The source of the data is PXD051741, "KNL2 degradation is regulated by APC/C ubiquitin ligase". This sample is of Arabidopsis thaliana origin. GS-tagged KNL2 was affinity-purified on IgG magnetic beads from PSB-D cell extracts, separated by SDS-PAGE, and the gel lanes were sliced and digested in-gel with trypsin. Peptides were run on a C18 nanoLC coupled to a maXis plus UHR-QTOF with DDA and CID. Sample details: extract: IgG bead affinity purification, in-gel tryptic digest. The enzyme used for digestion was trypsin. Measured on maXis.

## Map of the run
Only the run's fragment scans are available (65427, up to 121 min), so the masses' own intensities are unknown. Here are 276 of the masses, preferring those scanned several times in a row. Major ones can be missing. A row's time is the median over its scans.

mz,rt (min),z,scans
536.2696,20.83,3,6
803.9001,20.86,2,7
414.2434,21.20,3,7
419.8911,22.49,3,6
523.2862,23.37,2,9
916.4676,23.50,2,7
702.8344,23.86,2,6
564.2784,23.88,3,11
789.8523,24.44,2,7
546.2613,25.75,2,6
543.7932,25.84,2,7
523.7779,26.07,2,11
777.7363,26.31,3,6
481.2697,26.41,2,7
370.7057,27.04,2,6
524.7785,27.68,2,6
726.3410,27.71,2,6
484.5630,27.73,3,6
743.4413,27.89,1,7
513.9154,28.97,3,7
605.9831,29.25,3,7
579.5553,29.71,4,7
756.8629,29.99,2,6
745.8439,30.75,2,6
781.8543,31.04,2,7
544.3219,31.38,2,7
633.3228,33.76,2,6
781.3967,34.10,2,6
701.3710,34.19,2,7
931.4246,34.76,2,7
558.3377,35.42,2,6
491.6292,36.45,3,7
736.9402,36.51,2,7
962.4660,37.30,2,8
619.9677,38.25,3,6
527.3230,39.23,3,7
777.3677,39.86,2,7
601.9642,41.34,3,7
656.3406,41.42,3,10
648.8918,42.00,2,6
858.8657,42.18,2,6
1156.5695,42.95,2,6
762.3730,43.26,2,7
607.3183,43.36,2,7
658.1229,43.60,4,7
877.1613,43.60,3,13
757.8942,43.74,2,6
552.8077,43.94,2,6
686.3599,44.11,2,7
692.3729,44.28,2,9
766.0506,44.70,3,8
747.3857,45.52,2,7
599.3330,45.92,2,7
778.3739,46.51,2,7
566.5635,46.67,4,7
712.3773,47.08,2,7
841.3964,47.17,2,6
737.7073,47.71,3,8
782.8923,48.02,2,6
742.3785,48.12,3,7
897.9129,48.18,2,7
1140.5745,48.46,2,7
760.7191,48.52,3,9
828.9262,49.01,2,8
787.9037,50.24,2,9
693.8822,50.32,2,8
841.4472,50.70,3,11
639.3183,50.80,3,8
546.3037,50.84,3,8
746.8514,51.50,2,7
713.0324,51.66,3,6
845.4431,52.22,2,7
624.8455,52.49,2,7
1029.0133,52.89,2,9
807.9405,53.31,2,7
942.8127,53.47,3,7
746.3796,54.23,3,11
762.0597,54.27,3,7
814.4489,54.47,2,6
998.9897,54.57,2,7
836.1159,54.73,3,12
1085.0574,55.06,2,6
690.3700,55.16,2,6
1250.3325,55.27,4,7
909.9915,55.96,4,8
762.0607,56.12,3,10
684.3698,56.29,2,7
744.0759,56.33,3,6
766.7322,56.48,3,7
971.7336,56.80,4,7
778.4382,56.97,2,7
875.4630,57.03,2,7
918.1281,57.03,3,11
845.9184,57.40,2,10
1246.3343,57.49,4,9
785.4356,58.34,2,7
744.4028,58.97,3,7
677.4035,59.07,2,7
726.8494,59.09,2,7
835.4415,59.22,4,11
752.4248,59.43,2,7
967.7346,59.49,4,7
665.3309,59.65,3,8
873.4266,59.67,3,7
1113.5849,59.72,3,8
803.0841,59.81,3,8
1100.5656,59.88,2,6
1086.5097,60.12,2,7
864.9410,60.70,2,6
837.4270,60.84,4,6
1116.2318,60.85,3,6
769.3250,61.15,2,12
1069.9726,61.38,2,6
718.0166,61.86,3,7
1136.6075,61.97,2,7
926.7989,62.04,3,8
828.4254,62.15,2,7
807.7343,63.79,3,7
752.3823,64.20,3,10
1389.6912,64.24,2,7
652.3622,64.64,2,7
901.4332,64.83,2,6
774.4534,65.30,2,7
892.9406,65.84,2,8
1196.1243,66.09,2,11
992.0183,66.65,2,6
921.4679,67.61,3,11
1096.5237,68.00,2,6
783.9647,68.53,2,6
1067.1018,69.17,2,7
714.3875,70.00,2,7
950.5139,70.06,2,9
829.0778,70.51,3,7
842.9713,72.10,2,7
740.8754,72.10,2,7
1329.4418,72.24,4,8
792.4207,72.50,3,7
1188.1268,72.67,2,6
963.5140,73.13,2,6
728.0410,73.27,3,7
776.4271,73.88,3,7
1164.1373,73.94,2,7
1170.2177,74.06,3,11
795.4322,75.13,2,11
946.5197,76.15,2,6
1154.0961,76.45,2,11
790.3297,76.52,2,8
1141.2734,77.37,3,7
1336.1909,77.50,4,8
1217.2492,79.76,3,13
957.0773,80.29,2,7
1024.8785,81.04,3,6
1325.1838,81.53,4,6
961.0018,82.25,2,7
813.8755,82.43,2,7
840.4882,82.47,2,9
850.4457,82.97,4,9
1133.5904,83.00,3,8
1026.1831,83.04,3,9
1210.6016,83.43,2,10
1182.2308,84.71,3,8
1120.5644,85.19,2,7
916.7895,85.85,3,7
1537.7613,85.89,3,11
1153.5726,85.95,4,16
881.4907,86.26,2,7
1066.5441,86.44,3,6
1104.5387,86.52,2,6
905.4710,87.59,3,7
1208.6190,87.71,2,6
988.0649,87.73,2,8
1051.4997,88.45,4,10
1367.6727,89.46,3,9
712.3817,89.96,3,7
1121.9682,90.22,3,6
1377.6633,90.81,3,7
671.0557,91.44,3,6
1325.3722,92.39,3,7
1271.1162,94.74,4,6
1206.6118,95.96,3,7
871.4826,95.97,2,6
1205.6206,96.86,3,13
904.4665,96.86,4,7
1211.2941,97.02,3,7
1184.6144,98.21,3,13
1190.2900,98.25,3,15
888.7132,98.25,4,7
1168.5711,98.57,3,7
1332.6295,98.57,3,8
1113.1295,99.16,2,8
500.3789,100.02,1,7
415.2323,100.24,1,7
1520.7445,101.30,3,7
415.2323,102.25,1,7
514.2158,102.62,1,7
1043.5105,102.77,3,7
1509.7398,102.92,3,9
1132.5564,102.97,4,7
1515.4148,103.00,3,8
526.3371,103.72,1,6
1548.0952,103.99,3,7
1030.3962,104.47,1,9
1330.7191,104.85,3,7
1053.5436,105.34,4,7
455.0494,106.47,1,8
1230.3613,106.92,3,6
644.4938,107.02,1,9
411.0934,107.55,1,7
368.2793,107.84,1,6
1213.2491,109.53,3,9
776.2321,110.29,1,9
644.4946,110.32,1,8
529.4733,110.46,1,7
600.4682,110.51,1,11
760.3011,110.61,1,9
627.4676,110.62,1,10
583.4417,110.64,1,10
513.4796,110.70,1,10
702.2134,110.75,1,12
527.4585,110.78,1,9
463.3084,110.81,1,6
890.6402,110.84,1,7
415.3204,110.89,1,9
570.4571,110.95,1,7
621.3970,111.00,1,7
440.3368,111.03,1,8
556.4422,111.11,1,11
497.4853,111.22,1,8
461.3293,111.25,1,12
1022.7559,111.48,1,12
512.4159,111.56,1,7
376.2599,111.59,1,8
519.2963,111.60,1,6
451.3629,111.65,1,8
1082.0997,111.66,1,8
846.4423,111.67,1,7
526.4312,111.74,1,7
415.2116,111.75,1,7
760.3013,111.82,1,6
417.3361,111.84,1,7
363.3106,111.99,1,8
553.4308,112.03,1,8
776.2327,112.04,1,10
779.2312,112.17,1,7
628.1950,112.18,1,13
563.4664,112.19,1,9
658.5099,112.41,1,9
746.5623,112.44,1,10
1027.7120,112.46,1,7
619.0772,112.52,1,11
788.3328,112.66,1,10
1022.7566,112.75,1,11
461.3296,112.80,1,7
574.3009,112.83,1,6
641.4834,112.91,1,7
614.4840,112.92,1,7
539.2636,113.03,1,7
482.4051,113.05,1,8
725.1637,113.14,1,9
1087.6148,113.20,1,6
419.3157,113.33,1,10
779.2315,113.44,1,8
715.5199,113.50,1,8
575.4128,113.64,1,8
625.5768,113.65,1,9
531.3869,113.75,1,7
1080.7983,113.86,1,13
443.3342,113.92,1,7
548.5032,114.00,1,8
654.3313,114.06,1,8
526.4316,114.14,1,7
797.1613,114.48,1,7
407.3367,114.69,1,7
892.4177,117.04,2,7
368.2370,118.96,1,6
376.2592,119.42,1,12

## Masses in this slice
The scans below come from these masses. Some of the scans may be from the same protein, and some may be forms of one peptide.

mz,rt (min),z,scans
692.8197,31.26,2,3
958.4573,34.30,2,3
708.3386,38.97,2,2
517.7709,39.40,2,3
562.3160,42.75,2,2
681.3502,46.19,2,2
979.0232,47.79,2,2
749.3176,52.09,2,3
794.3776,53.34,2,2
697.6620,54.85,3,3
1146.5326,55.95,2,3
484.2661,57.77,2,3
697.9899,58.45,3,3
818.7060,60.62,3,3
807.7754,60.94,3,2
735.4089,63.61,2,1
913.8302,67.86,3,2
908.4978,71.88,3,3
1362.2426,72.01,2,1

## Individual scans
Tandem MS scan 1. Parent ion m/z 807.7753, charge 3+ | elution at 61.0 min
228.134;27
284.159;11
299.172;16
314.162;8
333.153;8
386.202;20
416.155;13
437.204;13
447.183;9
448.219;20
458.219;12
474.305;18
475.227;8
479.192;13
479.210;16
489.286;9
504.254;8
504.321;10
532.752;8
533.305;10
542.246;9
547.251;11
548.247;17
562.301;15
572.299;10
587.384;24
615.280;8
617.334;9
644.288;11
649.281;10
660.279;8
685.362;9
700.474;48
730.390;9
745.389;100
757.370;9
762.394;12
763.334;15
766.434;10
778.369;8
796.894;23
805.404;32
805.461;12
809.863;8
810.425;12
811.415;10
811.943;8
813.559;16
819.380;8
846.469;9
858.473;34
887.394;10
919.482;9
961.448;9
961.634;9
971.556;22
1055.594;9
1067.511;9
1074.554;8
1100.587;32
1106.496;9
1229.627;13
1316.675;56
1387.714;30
Marked peaks: y4 at 474.305; y5 at 587.384; y6 at 700.474; y7 at 813.559; b8 at 919.482; b19²⁺ at 1074.554; b3-H2O at 284.159
Ranking:
1) VTTVDKFQGQQNDFILLSLVR	90%

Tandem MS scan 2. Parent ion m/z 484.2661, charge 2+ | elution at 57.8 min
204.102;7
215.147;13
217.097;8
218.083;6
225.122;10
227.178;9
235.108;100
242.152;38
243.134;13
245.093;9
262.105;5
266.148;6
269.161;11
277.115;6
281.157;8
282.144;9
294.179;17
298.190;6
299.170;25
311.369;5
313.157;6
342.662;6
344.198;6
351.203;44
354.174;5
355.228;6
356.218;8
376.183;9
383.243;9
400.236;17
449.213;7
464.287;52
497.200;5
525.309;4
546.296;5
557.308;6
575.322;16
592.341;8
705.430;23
Marked peaks: y2 at 294.179; y3 at 351.203; y4 at 464.287; y5 at 592.341; y6 at 705.430; b3 at 376.183; y5-NH3 at 575.322; b2-H2O at 245.093; a2 at 235.108; internal-QLG at 299.170
Ranking:
1) DFLQLGFK	99%

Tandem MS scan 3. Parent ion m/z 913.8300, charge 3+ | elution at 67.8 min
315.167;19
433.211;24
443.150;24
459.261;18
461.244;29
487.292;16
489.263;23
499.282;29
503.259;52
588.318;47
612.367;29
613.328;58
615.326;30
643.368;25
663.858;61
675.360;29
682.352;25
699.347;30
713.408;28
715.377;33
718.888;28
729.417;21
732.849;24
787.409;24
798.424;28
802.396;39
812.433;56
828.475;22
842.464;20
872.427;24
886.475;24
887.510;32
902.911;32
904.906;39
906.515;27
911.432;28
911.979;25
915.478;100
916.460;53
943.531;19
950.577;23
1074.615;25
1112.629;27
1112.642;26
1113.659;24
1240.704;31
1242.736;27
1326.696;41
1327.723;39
Marked peaks: y5 at 459.261; y7 at 613.328; y13²⁺ at 615.326; y14 at 1326.696; y14²⁺ at 663.858; b8 at 802.396; b9 at 915.478; y15-H2O²⁺ at 718.888
Ranking:
1) FTPTQVGAIISGIQPGLTM(+15.99)VVGPPGTGK	60%

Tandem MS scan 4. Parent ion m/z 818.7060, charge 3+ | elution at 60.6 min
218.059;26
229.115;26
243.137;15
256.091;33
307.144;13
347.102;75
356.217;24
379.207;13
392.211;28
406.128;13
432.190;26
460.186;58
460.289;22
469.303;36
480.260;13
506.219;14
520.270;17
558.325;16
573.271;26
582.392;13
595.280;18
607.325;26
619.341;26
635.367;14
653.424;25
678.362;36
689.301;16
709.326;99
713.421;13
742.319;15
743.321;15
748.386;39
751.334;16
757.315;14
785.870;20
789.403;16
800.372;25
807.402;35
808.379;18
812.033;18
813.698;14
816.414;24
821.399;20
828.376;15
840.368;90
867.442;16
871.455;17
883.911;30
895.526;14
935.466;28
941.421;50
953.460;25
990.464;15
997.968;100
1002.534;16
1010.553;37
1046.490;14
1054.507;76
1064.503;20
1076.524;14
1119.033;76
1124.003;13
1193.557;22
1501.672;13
Marked peaks: y4 at 480.260; y5 at 595.280; y6 at 709.326; y7 at 840.368; y8 at 953.460; y15²⁺ at 883.911; y16²⁺ at 941.421; y17²⁺ at 997.968; y18²⁺ at 1054.507; y19²⁺ at 1119.033; b2 at 218.059; b3 at 347.102; b4 at 460.186; b5 at 573.271; b13 at 1501.672; b13²⁺ at 751.334; a4 at 432.190; internal-EII at 356.217
Ranking:
1) GC(+57.02)EIIDIRDEEGNLMNDFTGR	99%

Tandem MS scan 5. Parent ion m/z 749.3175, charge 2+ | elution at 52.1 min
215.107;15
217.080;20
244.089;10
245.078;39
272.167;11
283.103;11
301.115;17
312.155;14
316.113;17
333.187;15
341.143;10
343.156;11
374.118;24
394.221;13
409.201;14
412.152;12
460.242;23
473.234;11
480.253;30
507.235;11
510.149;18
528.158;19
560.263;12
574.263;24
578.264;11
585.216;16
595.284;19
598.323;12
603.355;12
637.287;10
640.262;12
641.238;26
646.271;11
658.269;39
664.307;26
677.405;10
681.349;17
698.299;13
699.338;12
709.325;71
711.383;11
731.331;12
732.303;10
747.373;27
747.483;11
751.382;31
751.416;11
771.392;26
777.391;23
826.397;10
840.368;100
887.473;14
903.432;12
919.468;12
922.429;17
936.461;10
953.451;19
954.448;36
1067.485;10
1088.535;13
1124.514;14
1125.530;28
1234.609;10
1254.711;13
Against scan 4, the neutral mass is about 956.48 Da lighter. Shared peaks include that scan's y4, y5, y6, y7 and y8.
Marked peaks: y3 at 333.187; y4 at 480.253; y5 at 595.284; y6 at 709.325; y7 at 840.368; y8 at 953.451; y9 at 1067.485; y10 at 1124.514; b2 at 245.078; b3 at 374.118; b6 at 658.269; y5-NH3 at 578.264; b5-NH3 at 528.158; b6-H2O at 640.262; b6-NH3 at 641.238; a2 at 217.080; internal-EGN-H2O at 283.103; internal-EGN at 301.115; internal-EEG at 316.113
Ranking:
1) DEEGNLMNDFTGR	99%

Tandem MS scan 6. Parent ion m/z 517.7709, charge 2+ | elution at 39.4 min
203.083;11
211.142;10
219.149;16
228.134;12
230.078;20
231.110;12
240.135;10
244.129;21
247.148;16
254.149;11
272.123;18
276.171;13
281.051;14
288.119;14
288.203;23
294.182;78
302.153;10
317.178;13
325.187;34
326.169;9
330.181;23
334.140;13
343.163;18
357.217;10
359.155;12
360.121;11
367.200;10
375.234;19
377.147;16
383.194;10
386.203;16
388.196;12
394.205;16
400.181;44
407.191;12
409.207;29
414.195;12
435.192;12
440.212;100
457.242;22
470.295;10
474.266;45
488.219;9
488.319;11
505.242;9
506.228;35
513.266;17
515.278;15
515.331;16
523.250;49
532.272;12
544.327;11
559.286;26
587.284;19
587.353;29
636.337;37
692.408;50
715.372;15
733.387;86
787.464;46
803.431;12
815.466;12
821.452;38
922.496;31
Marked peaks: y2 at 294.182; y3 at 409.207; y4 at 523.250; y5 at 636.337; y6 at 733.387; y6²⁺ at 367.200; b2 at 203.083; b3 at 302.153; y2-H2O at 276.171; y4-H2O at 505.242; y4-NH3 at 506.228; y6-H2O at 715.372; internal-PIN at 325.187; internal-IND at 343.163; internal-NDF at 377.147; internal-PIND at 440.212; internal-PINDF at 587.284
Ranking:
1) MAVPINDFK	99%

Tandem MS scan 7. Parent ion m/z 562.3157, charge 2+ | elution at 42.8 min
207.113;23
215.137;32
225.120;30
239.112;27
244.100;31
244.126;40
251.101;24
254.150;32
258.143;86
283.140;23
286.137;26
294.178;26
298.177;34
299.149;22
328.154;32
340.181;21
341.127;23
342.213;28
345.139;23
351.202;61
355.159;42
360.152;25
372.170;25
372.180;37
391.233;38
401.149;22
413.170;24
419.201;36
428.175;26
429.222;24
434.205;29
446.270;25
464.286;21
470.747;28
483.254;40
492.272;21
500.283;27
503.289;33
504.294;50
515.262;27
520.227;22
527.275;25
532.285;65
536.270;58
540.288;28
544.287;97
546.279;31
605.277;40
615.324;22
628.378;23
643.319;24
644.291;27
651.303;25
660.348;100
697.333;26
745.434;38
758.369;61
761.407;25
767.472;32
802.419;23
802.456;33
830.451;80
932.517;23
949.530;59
Against scan 2, this peptide measures about 156.10 Da heavier. Shared peaks include that scan's y2, y3 and y4. Moved by the same mass: scan 2's b3 to 532.285 (b4 here).
Marked peaks: y2 at 294.178; y3 at 351.202; y4 at 464.286; b3 at 419.201; b4 at 532.285; b5 at 660.348; b7 at 830.451; y8-H2O at 949.530; b4-NH3 at 515.262; b5-NH3 at 643.319; a4 at 504.294; a7 at 802.456
Ranking:
1) RDFLQLGFK	98%

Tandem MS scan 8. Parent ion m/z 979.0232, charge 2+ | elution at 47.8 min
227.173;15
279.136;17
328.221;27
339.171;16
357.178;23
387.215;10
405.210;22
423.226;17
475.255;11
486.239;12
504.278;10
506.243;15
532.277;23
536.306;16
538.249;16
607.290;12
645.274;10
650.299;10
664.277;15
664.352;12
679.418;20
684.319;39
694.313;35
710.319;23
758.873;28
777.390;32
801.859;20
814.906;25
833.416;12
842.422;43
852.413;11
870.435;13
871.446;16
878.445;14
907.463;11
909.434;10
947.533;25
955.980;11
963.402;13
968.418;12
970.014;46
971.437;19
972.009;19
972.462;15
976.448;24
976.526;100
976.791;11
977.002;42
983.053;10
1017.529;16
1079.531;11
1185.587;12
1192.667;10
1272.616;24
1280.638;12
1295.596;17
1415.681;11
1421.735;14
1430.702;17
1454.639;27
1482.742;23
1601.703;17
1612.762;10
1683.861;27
Marked peaks: y3 at 423.226; y4 at 536.306; y7 at 878.445; y8²⁺ at 475.255; y12 at 1415.681; y13²⁺ at 758.873; b3 at 328.221; b6 at 679.418; b11 at 1192.667; b13 at 1421.735; y3-H2O at 405.210; parent-H2O²⁺ at 970.014
Ranking:
1) TLIITHSNQALNDLFEK	99%
Probably co-isolated: ENIFC(+57.02)SQASNLSTEMAR, charge 2, m/z 979.45; its peaks: b3 at 357.178; y5 at 607.290; b5 at 664.277; y6 at 694.313; y13 at 1454.639; y14 at 1601.703

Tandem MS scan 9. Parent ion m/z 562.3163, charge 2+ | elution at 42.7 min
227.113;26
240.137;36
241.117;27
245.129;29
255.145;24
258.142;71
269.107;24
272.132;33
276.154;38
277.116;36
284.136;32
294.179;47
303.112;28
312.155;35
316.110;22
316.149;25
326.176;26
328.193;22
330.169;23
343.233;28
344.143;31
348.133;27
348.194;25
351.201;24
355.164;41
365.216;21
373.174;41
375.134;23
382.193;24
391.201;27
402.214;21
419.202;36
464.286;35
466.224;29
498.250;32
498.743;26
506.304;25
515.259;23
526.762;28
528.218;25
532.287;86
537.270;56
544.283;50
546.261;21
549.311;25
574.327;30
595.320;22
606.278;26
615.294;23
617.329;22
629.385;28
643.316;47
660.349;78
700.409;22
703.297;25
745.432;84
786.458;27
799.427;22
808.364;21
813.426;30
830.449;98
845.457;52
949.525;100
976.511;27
The same precursor as scan 7 and at about the same time. Recurring here: scan 7's b3, b4, b5, b7, y2, y3 and y4.
Marked peaks: y2 at 294.179; y3 at 351.201; y4 at 464.286; b2 at 272.132; b3 at 419.202; b4 at 532.287; b5 at 660.349; b7 at 830.449; b4-NH3 at 515.259; b5-NH3 at 643.316; b7-NH3 at 813.426
Ranking:
1) RDFLQLGFK	99%

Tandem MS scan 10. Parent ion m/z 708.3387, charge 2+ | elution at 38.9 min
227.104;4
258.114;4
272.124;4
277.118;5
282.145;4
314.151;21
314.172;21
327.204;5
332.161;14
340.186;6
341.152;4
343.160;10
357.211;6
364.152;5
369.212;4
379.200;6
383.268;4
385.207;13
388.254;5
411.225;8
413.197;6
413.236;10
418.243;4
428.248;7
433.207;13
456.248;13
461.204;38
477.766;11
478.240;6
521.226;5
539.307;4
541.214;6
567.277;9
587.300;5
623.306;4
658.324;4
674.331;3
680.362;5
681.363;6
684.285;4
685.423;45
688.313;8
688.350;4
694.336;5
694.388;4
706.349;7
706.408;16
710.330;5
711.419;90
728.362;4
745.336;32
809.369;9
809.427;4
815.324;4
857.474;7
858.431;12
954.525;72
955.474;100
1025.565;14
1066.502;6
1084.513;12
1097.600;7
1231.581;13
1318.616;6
Marked peaks: y6 at 688.313; y7 at 745.336; y9 at 955.474; y9²⁺ at 478.240; y10 at 1084.513; y11 at 1231.581; y12 at 1318.616; b3 at 332.161; b4 at 461.204; b7 at 728.362; y10-H2O at 1066.502; b3-H2O at 314.151; a4 at 433.207; internal-EPL at 340.186; internal-SFE at 364.152; internal-PLGPEE at 623.306
Ranking:
1) PSFEPLGPEEADK	99%

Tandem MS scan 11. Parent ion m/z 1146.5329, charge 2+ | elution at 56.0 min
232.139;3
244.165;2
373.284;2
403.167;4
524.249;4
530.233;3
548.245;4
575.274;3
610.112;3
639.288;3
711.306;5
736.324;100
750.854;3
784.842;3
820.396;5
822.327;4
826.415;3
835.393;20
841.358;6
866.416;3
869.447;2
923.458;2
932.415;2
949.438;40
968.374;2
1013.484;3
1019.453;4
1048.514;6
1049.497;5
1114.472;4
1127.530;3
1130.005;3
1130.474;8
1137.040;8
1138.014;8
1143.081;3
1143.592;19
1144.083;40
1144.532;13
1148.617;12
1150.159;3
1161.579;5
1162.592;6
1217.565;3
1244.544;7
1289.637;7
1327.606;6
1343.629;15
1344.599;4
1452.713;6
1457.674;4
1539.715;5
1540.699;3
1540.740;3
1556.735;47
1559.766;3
Marked peaks: y2 at 232.139; y4 at 524.249; y6 at 736.324; y7 at 835.393; y8 at 949.438; y9 at 1048.514; y10 at 1161.579; y11 at 1289.637; y12 at 1452.713; b6 at 548.245; b7 at 711.306; b11 at 1244.544; b12 at 1343.629; b13 at 1457.674; b14 at 1556.735; y8-NH3 at 932.415; y10-H2O at 1143.592; b6-H2O at 530.233; b8-H2O at 822.327; b14-NH3 at 1539.715; parent-NH3²⁺ at 1138.014; y10 13C at 1162.592
Ranking:
1) ANAGFSYEYQLVNVPDYEGR	99%

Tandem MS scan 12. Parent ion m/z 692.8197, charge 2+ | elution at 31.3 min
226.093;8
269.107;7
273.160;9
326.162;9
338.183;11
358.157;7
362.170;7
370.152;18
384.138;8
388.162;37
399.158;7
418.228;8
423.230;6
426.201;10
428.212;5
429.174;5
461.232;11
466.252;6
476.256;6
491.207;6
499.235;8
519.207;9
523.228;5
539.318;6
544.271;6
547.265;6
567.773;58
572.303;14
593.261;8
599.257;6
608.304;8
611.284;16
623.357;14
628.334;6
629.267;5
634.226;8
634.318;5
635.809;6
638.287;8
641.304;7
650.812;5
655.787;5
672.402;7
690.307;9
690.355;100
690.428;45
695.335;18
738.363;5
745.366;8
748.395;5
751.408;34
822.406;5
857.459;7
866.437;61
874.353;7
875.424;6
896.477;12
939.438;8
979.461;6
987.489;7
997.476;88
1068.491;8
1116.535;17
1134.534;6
Marked peaks: y3 at 423.230; y5 at 623.357; y6 at 751.408; y7 at 866.437; y8 at 997.476; y8²⁺ at 499.235; y9 at 1134.534; y9²⁺ at 567.773; y10²⁺ at 611.284; b3 at 388.162; b4 at 519.207; b5 at 634.226; y8-H2O at 979.461; y9-H2O at 1116.535; b3-H2O at 370.152; a4 at 491.207; internal-HM at 269.107
Ranking:
1) YSHMDQSLFTR	99%

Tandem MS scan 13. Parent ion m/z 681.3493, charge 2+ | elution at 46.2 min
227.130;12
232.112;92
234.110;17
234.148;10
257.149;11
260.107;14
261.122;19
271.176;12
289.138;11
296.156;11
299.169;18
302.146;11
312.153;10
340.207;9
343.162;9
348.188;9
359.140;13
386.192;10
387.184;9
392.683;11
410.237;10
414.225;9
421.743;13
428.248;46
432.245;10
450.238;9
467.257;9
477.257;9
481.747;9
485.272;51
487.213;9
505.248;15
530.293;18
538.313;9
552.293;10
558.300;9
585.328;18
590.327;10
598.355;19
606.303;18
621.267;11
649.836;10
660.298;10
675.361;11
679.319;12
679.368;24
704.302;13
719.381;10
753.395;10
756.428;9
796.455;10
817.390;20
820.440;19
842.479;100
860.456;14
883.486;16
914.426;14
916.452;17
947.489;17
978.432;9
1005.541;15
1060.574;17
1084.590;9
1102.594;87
Marked peaks: y2 at 234.148; y4 at 428.248; y5 at 485.272; y6 at 598.355; y8 at 842.479; y8²⁺ at 421.743; y9 at 1005.541; y10 at 1102.594; b2 at 260.107; y4-H2O at 410.237; y5-H2O at 467.257; y10-H2O at 1084.590; a2 at 232.112; internal-PY at 261.122; internal-PYPF at 505.248
Ranking:
1) C(+57.02)VPYPFIGPPSK	99%
Probably co-isolated: ANILSPIQLM(+15.99)DK, charge 2, m/z 679.87; its peaks: b3 at 299.169; y7 at 860.456; y8 at 947.489; y9 at 1060.574

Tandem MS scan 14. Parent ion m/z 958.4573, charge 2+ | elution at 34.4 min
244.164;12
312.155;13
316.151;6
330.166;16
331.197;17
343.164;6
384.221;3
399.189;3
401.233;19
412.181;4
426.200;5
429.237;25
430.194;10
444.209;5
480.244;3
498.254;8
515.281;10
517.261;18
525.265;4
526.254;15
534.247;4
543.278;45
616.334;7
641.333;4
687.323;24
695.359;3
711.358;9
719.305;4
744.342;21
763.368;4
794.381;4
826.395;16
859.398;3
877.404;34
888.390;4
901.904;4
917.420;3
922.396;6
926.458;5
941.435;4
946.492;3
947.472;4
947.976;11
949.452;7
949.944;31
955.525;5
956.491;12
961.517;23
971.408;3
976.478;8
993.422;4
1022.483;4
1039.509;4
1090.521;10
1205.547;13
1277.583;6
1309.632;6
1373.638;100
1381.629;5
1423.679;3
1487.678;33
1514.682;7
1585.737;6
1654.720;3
Marked peaks: y2 at 244.164; y3 at 331.197; y5 at 517.261; y6 at 616.334; y7 at 763.368; y8 at 877.404; y9 at 976.478; y10 at 1090.521; y11 at 1205.547; y13 at 1373.638; y13²⁺ at 687.323; y14 at 1487.678; y14²⁺ at 744.342; b3 at 330.166; b4 at 429.237; b5 at 543.278; b8 at 826.395; b10 at 1039.509; b14 at 1514.682; y4-H2O at 384.221; y8-H2O at 859.398; y13-CH4SO at 1309.632; y14-CH4SO at 1423.679; b3-H2O at 312.155; b5-H2O at 525.265; b5-NH3 at 526.254; b10-NH3 at 1022.483; b13-H2O at 1381.629; b16-H2O at 1654.720; a5 at 515.281; parent-CH4SO²⁺ at 926.458; parent-H2O²⁺ at 949.452; parent-NH3²⁺ at 949.944; internal-SEV at 316.151; internal-EVN at 343.164; internal-SEVN at 430.194
Ranking:
1) ISEVNPADNVNM(+15.99)VDASPK	99%

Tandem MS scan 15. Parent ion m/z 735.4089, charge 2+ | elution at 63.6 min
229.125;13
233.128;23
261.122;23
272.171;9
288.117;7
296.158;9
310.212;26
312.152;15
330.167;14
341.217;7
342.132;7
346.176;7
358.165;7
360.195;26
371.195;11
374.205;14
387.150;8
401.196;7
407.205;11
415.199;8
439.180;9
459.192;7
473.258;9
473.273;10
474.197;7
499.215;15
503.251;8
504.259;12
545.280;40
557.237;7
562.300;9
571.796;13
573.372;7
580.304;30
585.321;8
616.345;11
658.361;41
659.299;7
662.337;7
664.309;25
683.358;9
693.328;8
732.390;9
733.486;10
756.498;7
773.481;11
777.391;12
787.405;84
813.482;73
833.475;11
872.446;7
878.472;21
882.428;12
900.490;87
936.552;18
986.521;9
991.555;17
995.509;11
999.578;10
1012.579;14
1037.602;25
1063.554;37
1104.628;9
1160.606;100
Marked peaks: y3 at 360.195; y5 at 545.280; y6 at 658.361; y7 at 787.405; y8 at 900.490; y9 at 1063.554; y10 at 1160.606; b3 at 310.212; y10-H2O²⁺ at 571.796; internal-IPY at 374.205; internal-PYIE at 503.251
Ranking:
1) (+26.02)-LGIPYIELNAQGR	80%

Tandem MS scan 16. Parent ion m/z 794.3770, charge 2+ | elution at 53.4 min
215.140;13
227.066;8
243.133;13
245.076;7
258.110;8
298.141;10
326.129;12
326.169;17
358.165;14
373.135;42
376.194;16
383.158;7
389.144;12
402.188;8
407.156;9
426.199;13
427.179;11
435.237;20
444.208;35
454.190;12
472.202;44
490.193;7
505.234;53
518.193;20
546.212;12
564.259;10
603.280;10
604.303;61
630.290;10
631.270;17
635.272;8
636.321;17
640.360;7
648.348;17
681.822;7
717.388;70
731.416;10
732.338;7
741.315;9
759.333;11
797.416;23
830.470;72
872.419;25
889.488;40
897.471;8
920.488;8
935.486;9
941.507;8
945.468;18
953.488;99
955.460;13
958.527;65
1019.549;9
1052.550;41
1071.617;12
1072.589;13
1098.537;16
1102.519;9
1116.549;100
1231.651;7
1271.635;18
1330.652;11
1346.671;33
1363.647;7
Marked peaks: y3 at 435.237; y5 at 648.348; y8 at 953.488; y9 at 1116.549; y11 at 1330.652; b3 at 258.110; b4 at 373.135; b5 at 472.202; b6 at 635.272; y6-CH4SO at 731.416; y8-CH4SO at 889.488; y9-CH4SO at 1052.550; y9-H2O at 1098.537; b5-H2O at 454.190; a5 at 444.208
Ranking:
1) GAEDVYGTFNVLM(+15.99)R	90%
Probably co-isolated: LEDC(+57.02)LQLLVESNR, charge 2, m/z 794.90; its peaks: b2 at 243.133; y3 at 376.194; y4 at 505.234; b4 at 518.193; y5 at 604.303; y6 at 717.388; b6 at 759.333; y7 at 830.470; b7 at 872.419; y8 at 958.527; y9 at 1071.617; y10 at 1231.651; y11 at 1346.671

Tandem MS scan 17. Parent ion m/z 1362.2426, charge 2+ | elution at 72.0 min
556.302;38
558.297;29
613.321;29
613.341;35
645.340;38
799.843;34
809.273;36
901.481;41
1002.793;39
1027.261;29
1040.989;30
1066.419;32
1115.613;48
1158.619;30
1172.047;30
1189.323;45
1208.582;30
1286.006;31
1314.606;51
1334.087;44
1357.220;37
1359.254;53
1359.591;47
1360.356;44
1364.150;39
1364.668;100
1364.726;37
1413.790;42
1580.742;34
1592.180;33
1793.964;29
Marked peaks: y6 at 556.302; y7 at 613.321; b11 at 1115.613; b14 at 1413.790
Ranking:
1) FTPTQVGAIISGIQPGLTMVVGPPGTGK	60%

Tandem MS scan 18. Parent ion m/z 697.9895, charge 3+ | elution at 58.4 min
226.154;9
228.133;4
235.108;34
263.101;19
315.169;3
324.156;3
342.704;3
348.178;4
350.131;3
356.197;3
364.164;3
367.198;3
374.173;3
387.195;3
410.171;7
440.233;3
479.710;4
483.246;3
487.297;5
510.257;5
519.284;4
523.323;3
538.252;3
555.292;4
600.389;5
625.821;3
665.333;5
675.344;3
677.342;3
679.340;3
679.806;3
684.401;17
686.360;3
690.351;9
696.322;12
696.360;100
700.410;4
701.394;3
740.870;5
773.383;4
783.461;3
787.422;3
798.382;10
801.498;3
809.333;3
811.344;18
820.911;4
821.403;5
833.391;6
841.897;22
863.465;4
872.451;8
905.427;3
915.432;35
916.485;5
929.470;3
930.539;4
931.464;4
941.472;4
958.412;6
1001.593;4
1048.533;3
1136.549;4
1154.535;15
Marked peaks: y4 at 510.257; y6 at 696.322; y7 at 811.344; y8 at 958.412; y8²⁺ at 479.710; y10 at 1154.535; y12²⁺ at 690.351; y13²⁺ at 740.870; y14²⁺ at 798.382; y15²⁺ at 841.897; y16²⁺ at 915.432; b2 at 263.101; b3 at 410.171; y15-NH3²⁺ at 833.391; a2 at 235.108; internal-PK at 226.154
Ranking:
1) DFFSDTPKPVFN(+0.98)GESFEK	99%

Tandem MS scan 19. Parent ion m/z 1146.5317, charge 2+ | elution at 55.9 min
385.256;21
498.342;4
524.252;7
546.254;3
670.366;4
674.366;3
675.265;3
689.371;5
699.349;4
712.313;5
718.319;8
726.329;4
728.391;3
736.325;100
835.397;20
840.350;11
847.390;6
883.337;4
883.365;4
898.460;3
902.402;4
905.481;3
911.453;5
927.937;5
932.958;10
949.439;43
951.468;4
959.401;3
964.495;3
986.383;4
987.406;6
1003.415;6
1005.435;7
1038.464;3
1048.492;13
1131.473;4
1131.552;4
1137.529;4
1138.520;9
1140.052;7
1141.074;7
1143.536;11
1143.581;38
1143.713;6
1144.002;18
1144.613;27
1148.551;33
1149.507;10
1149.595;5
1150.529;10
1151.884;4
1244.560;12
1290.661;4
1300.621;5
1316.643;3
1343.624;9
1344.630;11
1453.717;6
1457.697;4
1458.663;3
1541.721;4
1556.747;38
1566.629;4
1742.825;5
Same precursor as scan 11 and at about the same time. Recurring here: scan 11's b11, b12, b14, y4, y6, y7, y8 and y9.
Marked peaks: y4 at 524.252; y6 at 736.325; y7 at 835.397; y8 at 949.439; y9 at 1048.492; b8 at 840.350; b9 at 1003.415; b10 at 1131.473; b11 at 1244.560; b12 at 1343.624; b14 at 1556.747; y6-H2O at 718.319; y10-H2O at 1143.581; b9-NH3 at 986.383; parent-H2O²⁺ at 1137.529; b12 13C at 1344.630
Ranking:
1) ANAGFSYEYQLVNVPDYEGR	90%

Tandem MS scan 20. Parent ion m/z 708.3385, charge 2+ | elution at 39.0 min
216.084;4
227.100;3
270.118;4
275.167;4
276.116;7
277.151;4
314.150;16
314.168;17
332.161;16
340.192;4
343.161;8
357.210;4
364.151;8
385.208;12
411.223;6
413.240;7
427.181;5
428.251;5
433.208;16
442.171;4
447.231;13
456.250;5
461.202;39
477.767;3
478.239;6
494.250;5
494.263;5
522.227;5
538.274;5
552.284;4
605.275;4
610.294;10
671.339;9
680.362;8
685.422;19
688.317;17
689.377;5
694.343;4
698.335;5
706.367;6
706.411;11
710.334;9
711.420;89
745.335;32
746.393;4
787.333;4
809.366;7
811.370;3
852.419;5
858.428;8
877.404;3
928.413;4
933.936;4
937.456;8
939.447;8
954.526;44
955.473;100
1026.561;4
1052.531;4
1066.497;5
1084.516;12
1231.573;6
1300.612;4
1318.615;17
The same precursor as scan 10 and at about the same time. Shared peaks include that scan's b4, y6, y7, y9, y9²⁺, y10, y11 and y12.
Marked peaks: y6 at 688.317; y7 at 745.335; y8 at 858.428; y9 at 955.473; y9²⁺ at 478.239; y10 at 1084.516; y11 at 1231.573; y12 at 1318.615; b3 at 332.161; b4 at 461.202; b6 at 671.339; y9-H2O at 937.456; y10-H2O at 1066.497; y12-H2O at 1300.612; b3-H2O at 314.150; a4 at 433.208; internal-SFE at 364.151; internal-PEEA at 427.181; internal-PLGPE at 494.263
Ranking:
1) PSFEPLGPEEADK	99%

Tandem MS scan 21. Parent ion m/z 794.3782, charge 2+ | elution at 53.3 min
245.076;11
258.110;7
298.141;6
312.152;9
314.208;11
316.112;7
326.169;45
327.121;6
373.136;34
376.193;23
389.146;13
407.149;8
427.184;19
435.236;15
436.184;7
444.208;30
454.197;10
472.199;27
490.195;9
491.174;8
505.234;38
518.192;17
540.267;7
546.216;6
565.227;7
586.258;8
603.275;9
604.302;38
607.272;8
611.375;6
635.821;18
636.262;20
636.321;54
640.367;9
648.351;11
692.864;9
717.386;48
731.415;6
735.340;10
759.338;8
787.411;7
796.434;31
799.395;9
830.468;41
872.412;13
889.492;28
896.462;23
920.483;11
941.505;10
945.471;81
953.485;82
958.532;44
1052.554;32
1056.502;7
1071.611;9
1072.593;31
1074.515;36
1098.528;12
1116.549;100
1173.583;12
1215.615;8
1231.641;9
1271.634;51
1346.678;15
Same precursor as scan 16 and at about the same time. The peaks in common include scan 16's b3, b4, b5, y3, y5, y8 and y9.
Marked peaks: y3 at 435.236; y5 at 648.351; y7 at 896.462; y8 at 953.485; y9 at 1116.549; y10 at 1215.615; b3 at 258.110; b4 at 373.136; b5 at 472.199; y6-CH4SO at 731.415; y8-CH4SO at 889.492; y9-CH4SO at 1052.554; y9-H2O at 1098.528; b5-H2O at 454.197; a5 at 444.208; internal-AED at 316.112
Ranking:
1) GAEDVYGTFNVLM(+15.99)R	99%
Probably co-isolated: LEDC(+57.02)LQLLVESNR, charge 2, m/z 794.90; its peaks: y3 at 376.193; y4 at 505.234; b4 at 518.192; y5 at 604.302; y6 at 717.386; b6 at 759.338; y7 at 830.468; b7 at 872.412; y8 at 958.532; y9 at 1071.611; y10 at 1231.641; y11 at 1346.678

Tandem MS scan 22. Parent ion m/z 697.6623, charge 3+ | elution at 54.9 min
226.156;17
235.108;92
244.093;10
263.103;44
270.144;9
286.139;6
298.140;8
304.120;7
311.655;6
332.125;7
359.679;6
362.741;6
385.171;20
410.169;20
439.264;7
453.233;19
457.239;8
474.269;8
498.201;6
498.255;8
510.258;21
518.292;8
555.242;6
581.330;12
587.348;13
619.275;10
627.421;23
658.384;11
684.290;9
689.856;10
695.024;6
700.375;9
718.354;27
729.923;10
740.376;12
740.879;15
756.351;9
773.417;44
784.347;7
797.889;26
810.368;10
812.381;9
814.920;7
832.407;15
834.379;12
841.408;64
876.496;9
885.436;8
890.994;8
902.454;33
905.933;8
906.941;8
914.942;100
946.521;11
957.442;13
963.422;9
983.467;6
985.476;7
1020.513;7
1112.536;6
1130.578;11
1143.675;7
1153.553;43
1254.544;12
Against scan 18, this peptide measures about 0.98 Da lighter. Recurring here: scan 18's b2, b3 and y4. Moved by the same mass, divided by the ion's charge: scan 18's y7 to 810.368, y8 to 957.442, y10 to 1153.553, y12²⁺ to 689.856, y13²⁺ to 740.376.
Marked peaks: y4 at 510.258; y7 at 810.368; y8 at 957.442; y10 at 1153.553; y12²⁺ at 689.856; y13²⁺ at 740.376; y14²⁺ at 797.889; y15²⁺ at 841.408; y16²⁺ at 914.942; b2 at 263.103; b3 at 410.169; y15-H2O²⁺ at 832.407; y16-H2O²⁺ at 905.933; a2 at 235.108; internal-PK at 226.156; y13²⁺ 13C at 740.879
Ranking:
1) DFFSDTPKPVFNGESFEK	99%
Probably co-isolated: VADPVVSFC(+57.02)ETVVESSSM(+15.99)K, charge 3, m/z 696.33; its peaks: b3 at 286.139; y5 at 555.242; b6 at 581.330; y6 at 684.290; y9 at 983.467

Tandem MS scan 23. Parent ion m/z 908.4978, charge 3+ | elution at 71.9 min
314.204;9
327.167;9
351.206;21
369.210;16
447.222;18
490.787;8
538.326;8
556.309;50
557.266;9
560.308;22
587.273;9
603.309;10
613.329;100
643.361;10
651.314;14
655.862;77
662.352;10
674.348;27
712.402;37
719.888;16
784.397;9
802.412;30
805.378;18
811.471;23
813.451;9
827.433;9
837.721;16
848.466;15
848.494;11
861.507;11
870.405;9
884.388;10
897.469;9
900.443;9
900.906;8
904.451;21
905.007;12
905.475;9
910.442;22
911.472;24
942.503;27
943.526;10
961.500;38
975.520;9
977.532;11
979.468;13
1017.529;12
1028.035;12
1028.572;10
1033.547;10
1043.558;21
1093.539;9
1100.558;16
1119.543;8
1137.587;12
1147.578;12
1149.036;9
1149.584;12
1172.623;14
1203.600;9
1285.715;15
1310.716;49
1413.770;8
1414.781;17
Marked peaks: y6 at 556.309; y7 at 613.329; y8 at 712.402; y9 at 811.471; y10 at 942.503; y11 at 1043.558; y14 at 1310.716; y14²⁺ at 655.862; y15²⁺ at 719.888; y18²⁺ at 848.466; y19²⁺ at 905.007; b4 at 447.222; b6 at 674.348; b8 at 802.412; b10 at 1028.572; b12 at 1172.623; b13 at 1285.715; b14 at 1413.770; b5-H2O at 557.266; b8-H2O at 784.397; b9-H2O at 897.469; internal-PTQ at 327.167
Ranking:
1) FTPTQVGAIISGIQPGLTMVVGPPGTGK	99%

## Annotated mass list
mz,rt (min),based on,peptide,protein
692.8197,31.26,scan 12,YSHMDQSLFTR,EMB2765 (A0A178VV92)
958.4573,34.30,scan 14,ISEVNPADNVNM(+15.99)VDASPK,EMB2765 (A0A178VV92)
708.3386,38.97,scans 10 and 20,PSFEPLGPEEADK,EMB2765 (A0A178VV92)
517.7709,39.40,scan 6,MAVPINDFK,EMB2765 (A0A178VV92)
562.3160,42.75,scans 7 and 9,RDFLQLGFK,EMB2765 (A0A178VV92)
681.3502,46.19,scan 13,C(+57.02)VPYPFIGPPSK,EMB2765 (A0A178VV92)
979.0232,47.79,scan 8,TLIITHSNQALNDLFEK,EMB2765 (A0A178VV92)
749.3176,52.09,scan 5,DEEGNLMNDFTGR,EMB2765 (A0A178VV92)
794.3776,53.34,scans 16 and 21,GAEDVYGTFNVLM(+15.99)R,EMB2765 (A0A178VV92)
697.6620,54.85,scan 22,DFFSDTPKPVFNGESFEK,EMB2765 (A0A178VV92)
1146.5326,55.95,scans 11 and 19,ANAGFSYEYQLVNVPDYEGR,EMB2765 (A0A178VV92)
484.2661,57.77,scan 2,DFLQLGFK,EMB2765 (A0A178VV92)
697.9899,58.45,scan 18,DFFSDTPKPVFN(+0.98)GESFEK,EMB2765 (A0A178VV92)
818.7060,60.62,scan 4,GC(+57.02)EIIDIRDEEGNLMNDFTGR,EMB2765 (A0A178VV92)
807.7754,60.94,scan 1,VTTVDKFQGQQNDFILLSLVR,EMB2765 (A0A178VV92)
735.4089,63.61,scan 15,(+26.02)-LGIPYIELNAQGR (uncertain),"EMB2765 (A0A178VV92), if the peptide is right"
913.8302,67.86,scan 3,FTPTQVGAIISGIQPGLTM(+15.99)VVGPPGTGK (uncertain),"EMB2765 (A0A178VV92), if the peptide is right"
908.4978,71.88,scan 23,FTPTQVGAIISGIQPGLTMVVGPPGTGK,EMB2765 (A0A178VV92)
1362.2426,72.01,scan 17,FTPTQVGAIISGIQPGLTMVVGPPGTGK (uncertain),"EMB2765 (A0A178VV92), if the peptide is right"

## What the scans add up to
- Scans 1, 2, 4, 5, 6, 7, 8, 9, 10, 11, 12, 13, 14, 16, 18, 19, 20, 21, 22 and 23: 15 peptides of EMB2765 (AXX17_At2g35650, A0A178VV92). These scans cover residues 555-563, 615-627, 641-661, 697-710, 821-838, 866-893, 913-929, 1033-1050, 1108-1116, 1173-1183, 1230-1249 and 1306-1338 of its 1509 residues. Scans 3, 15 and 17 may belong here too.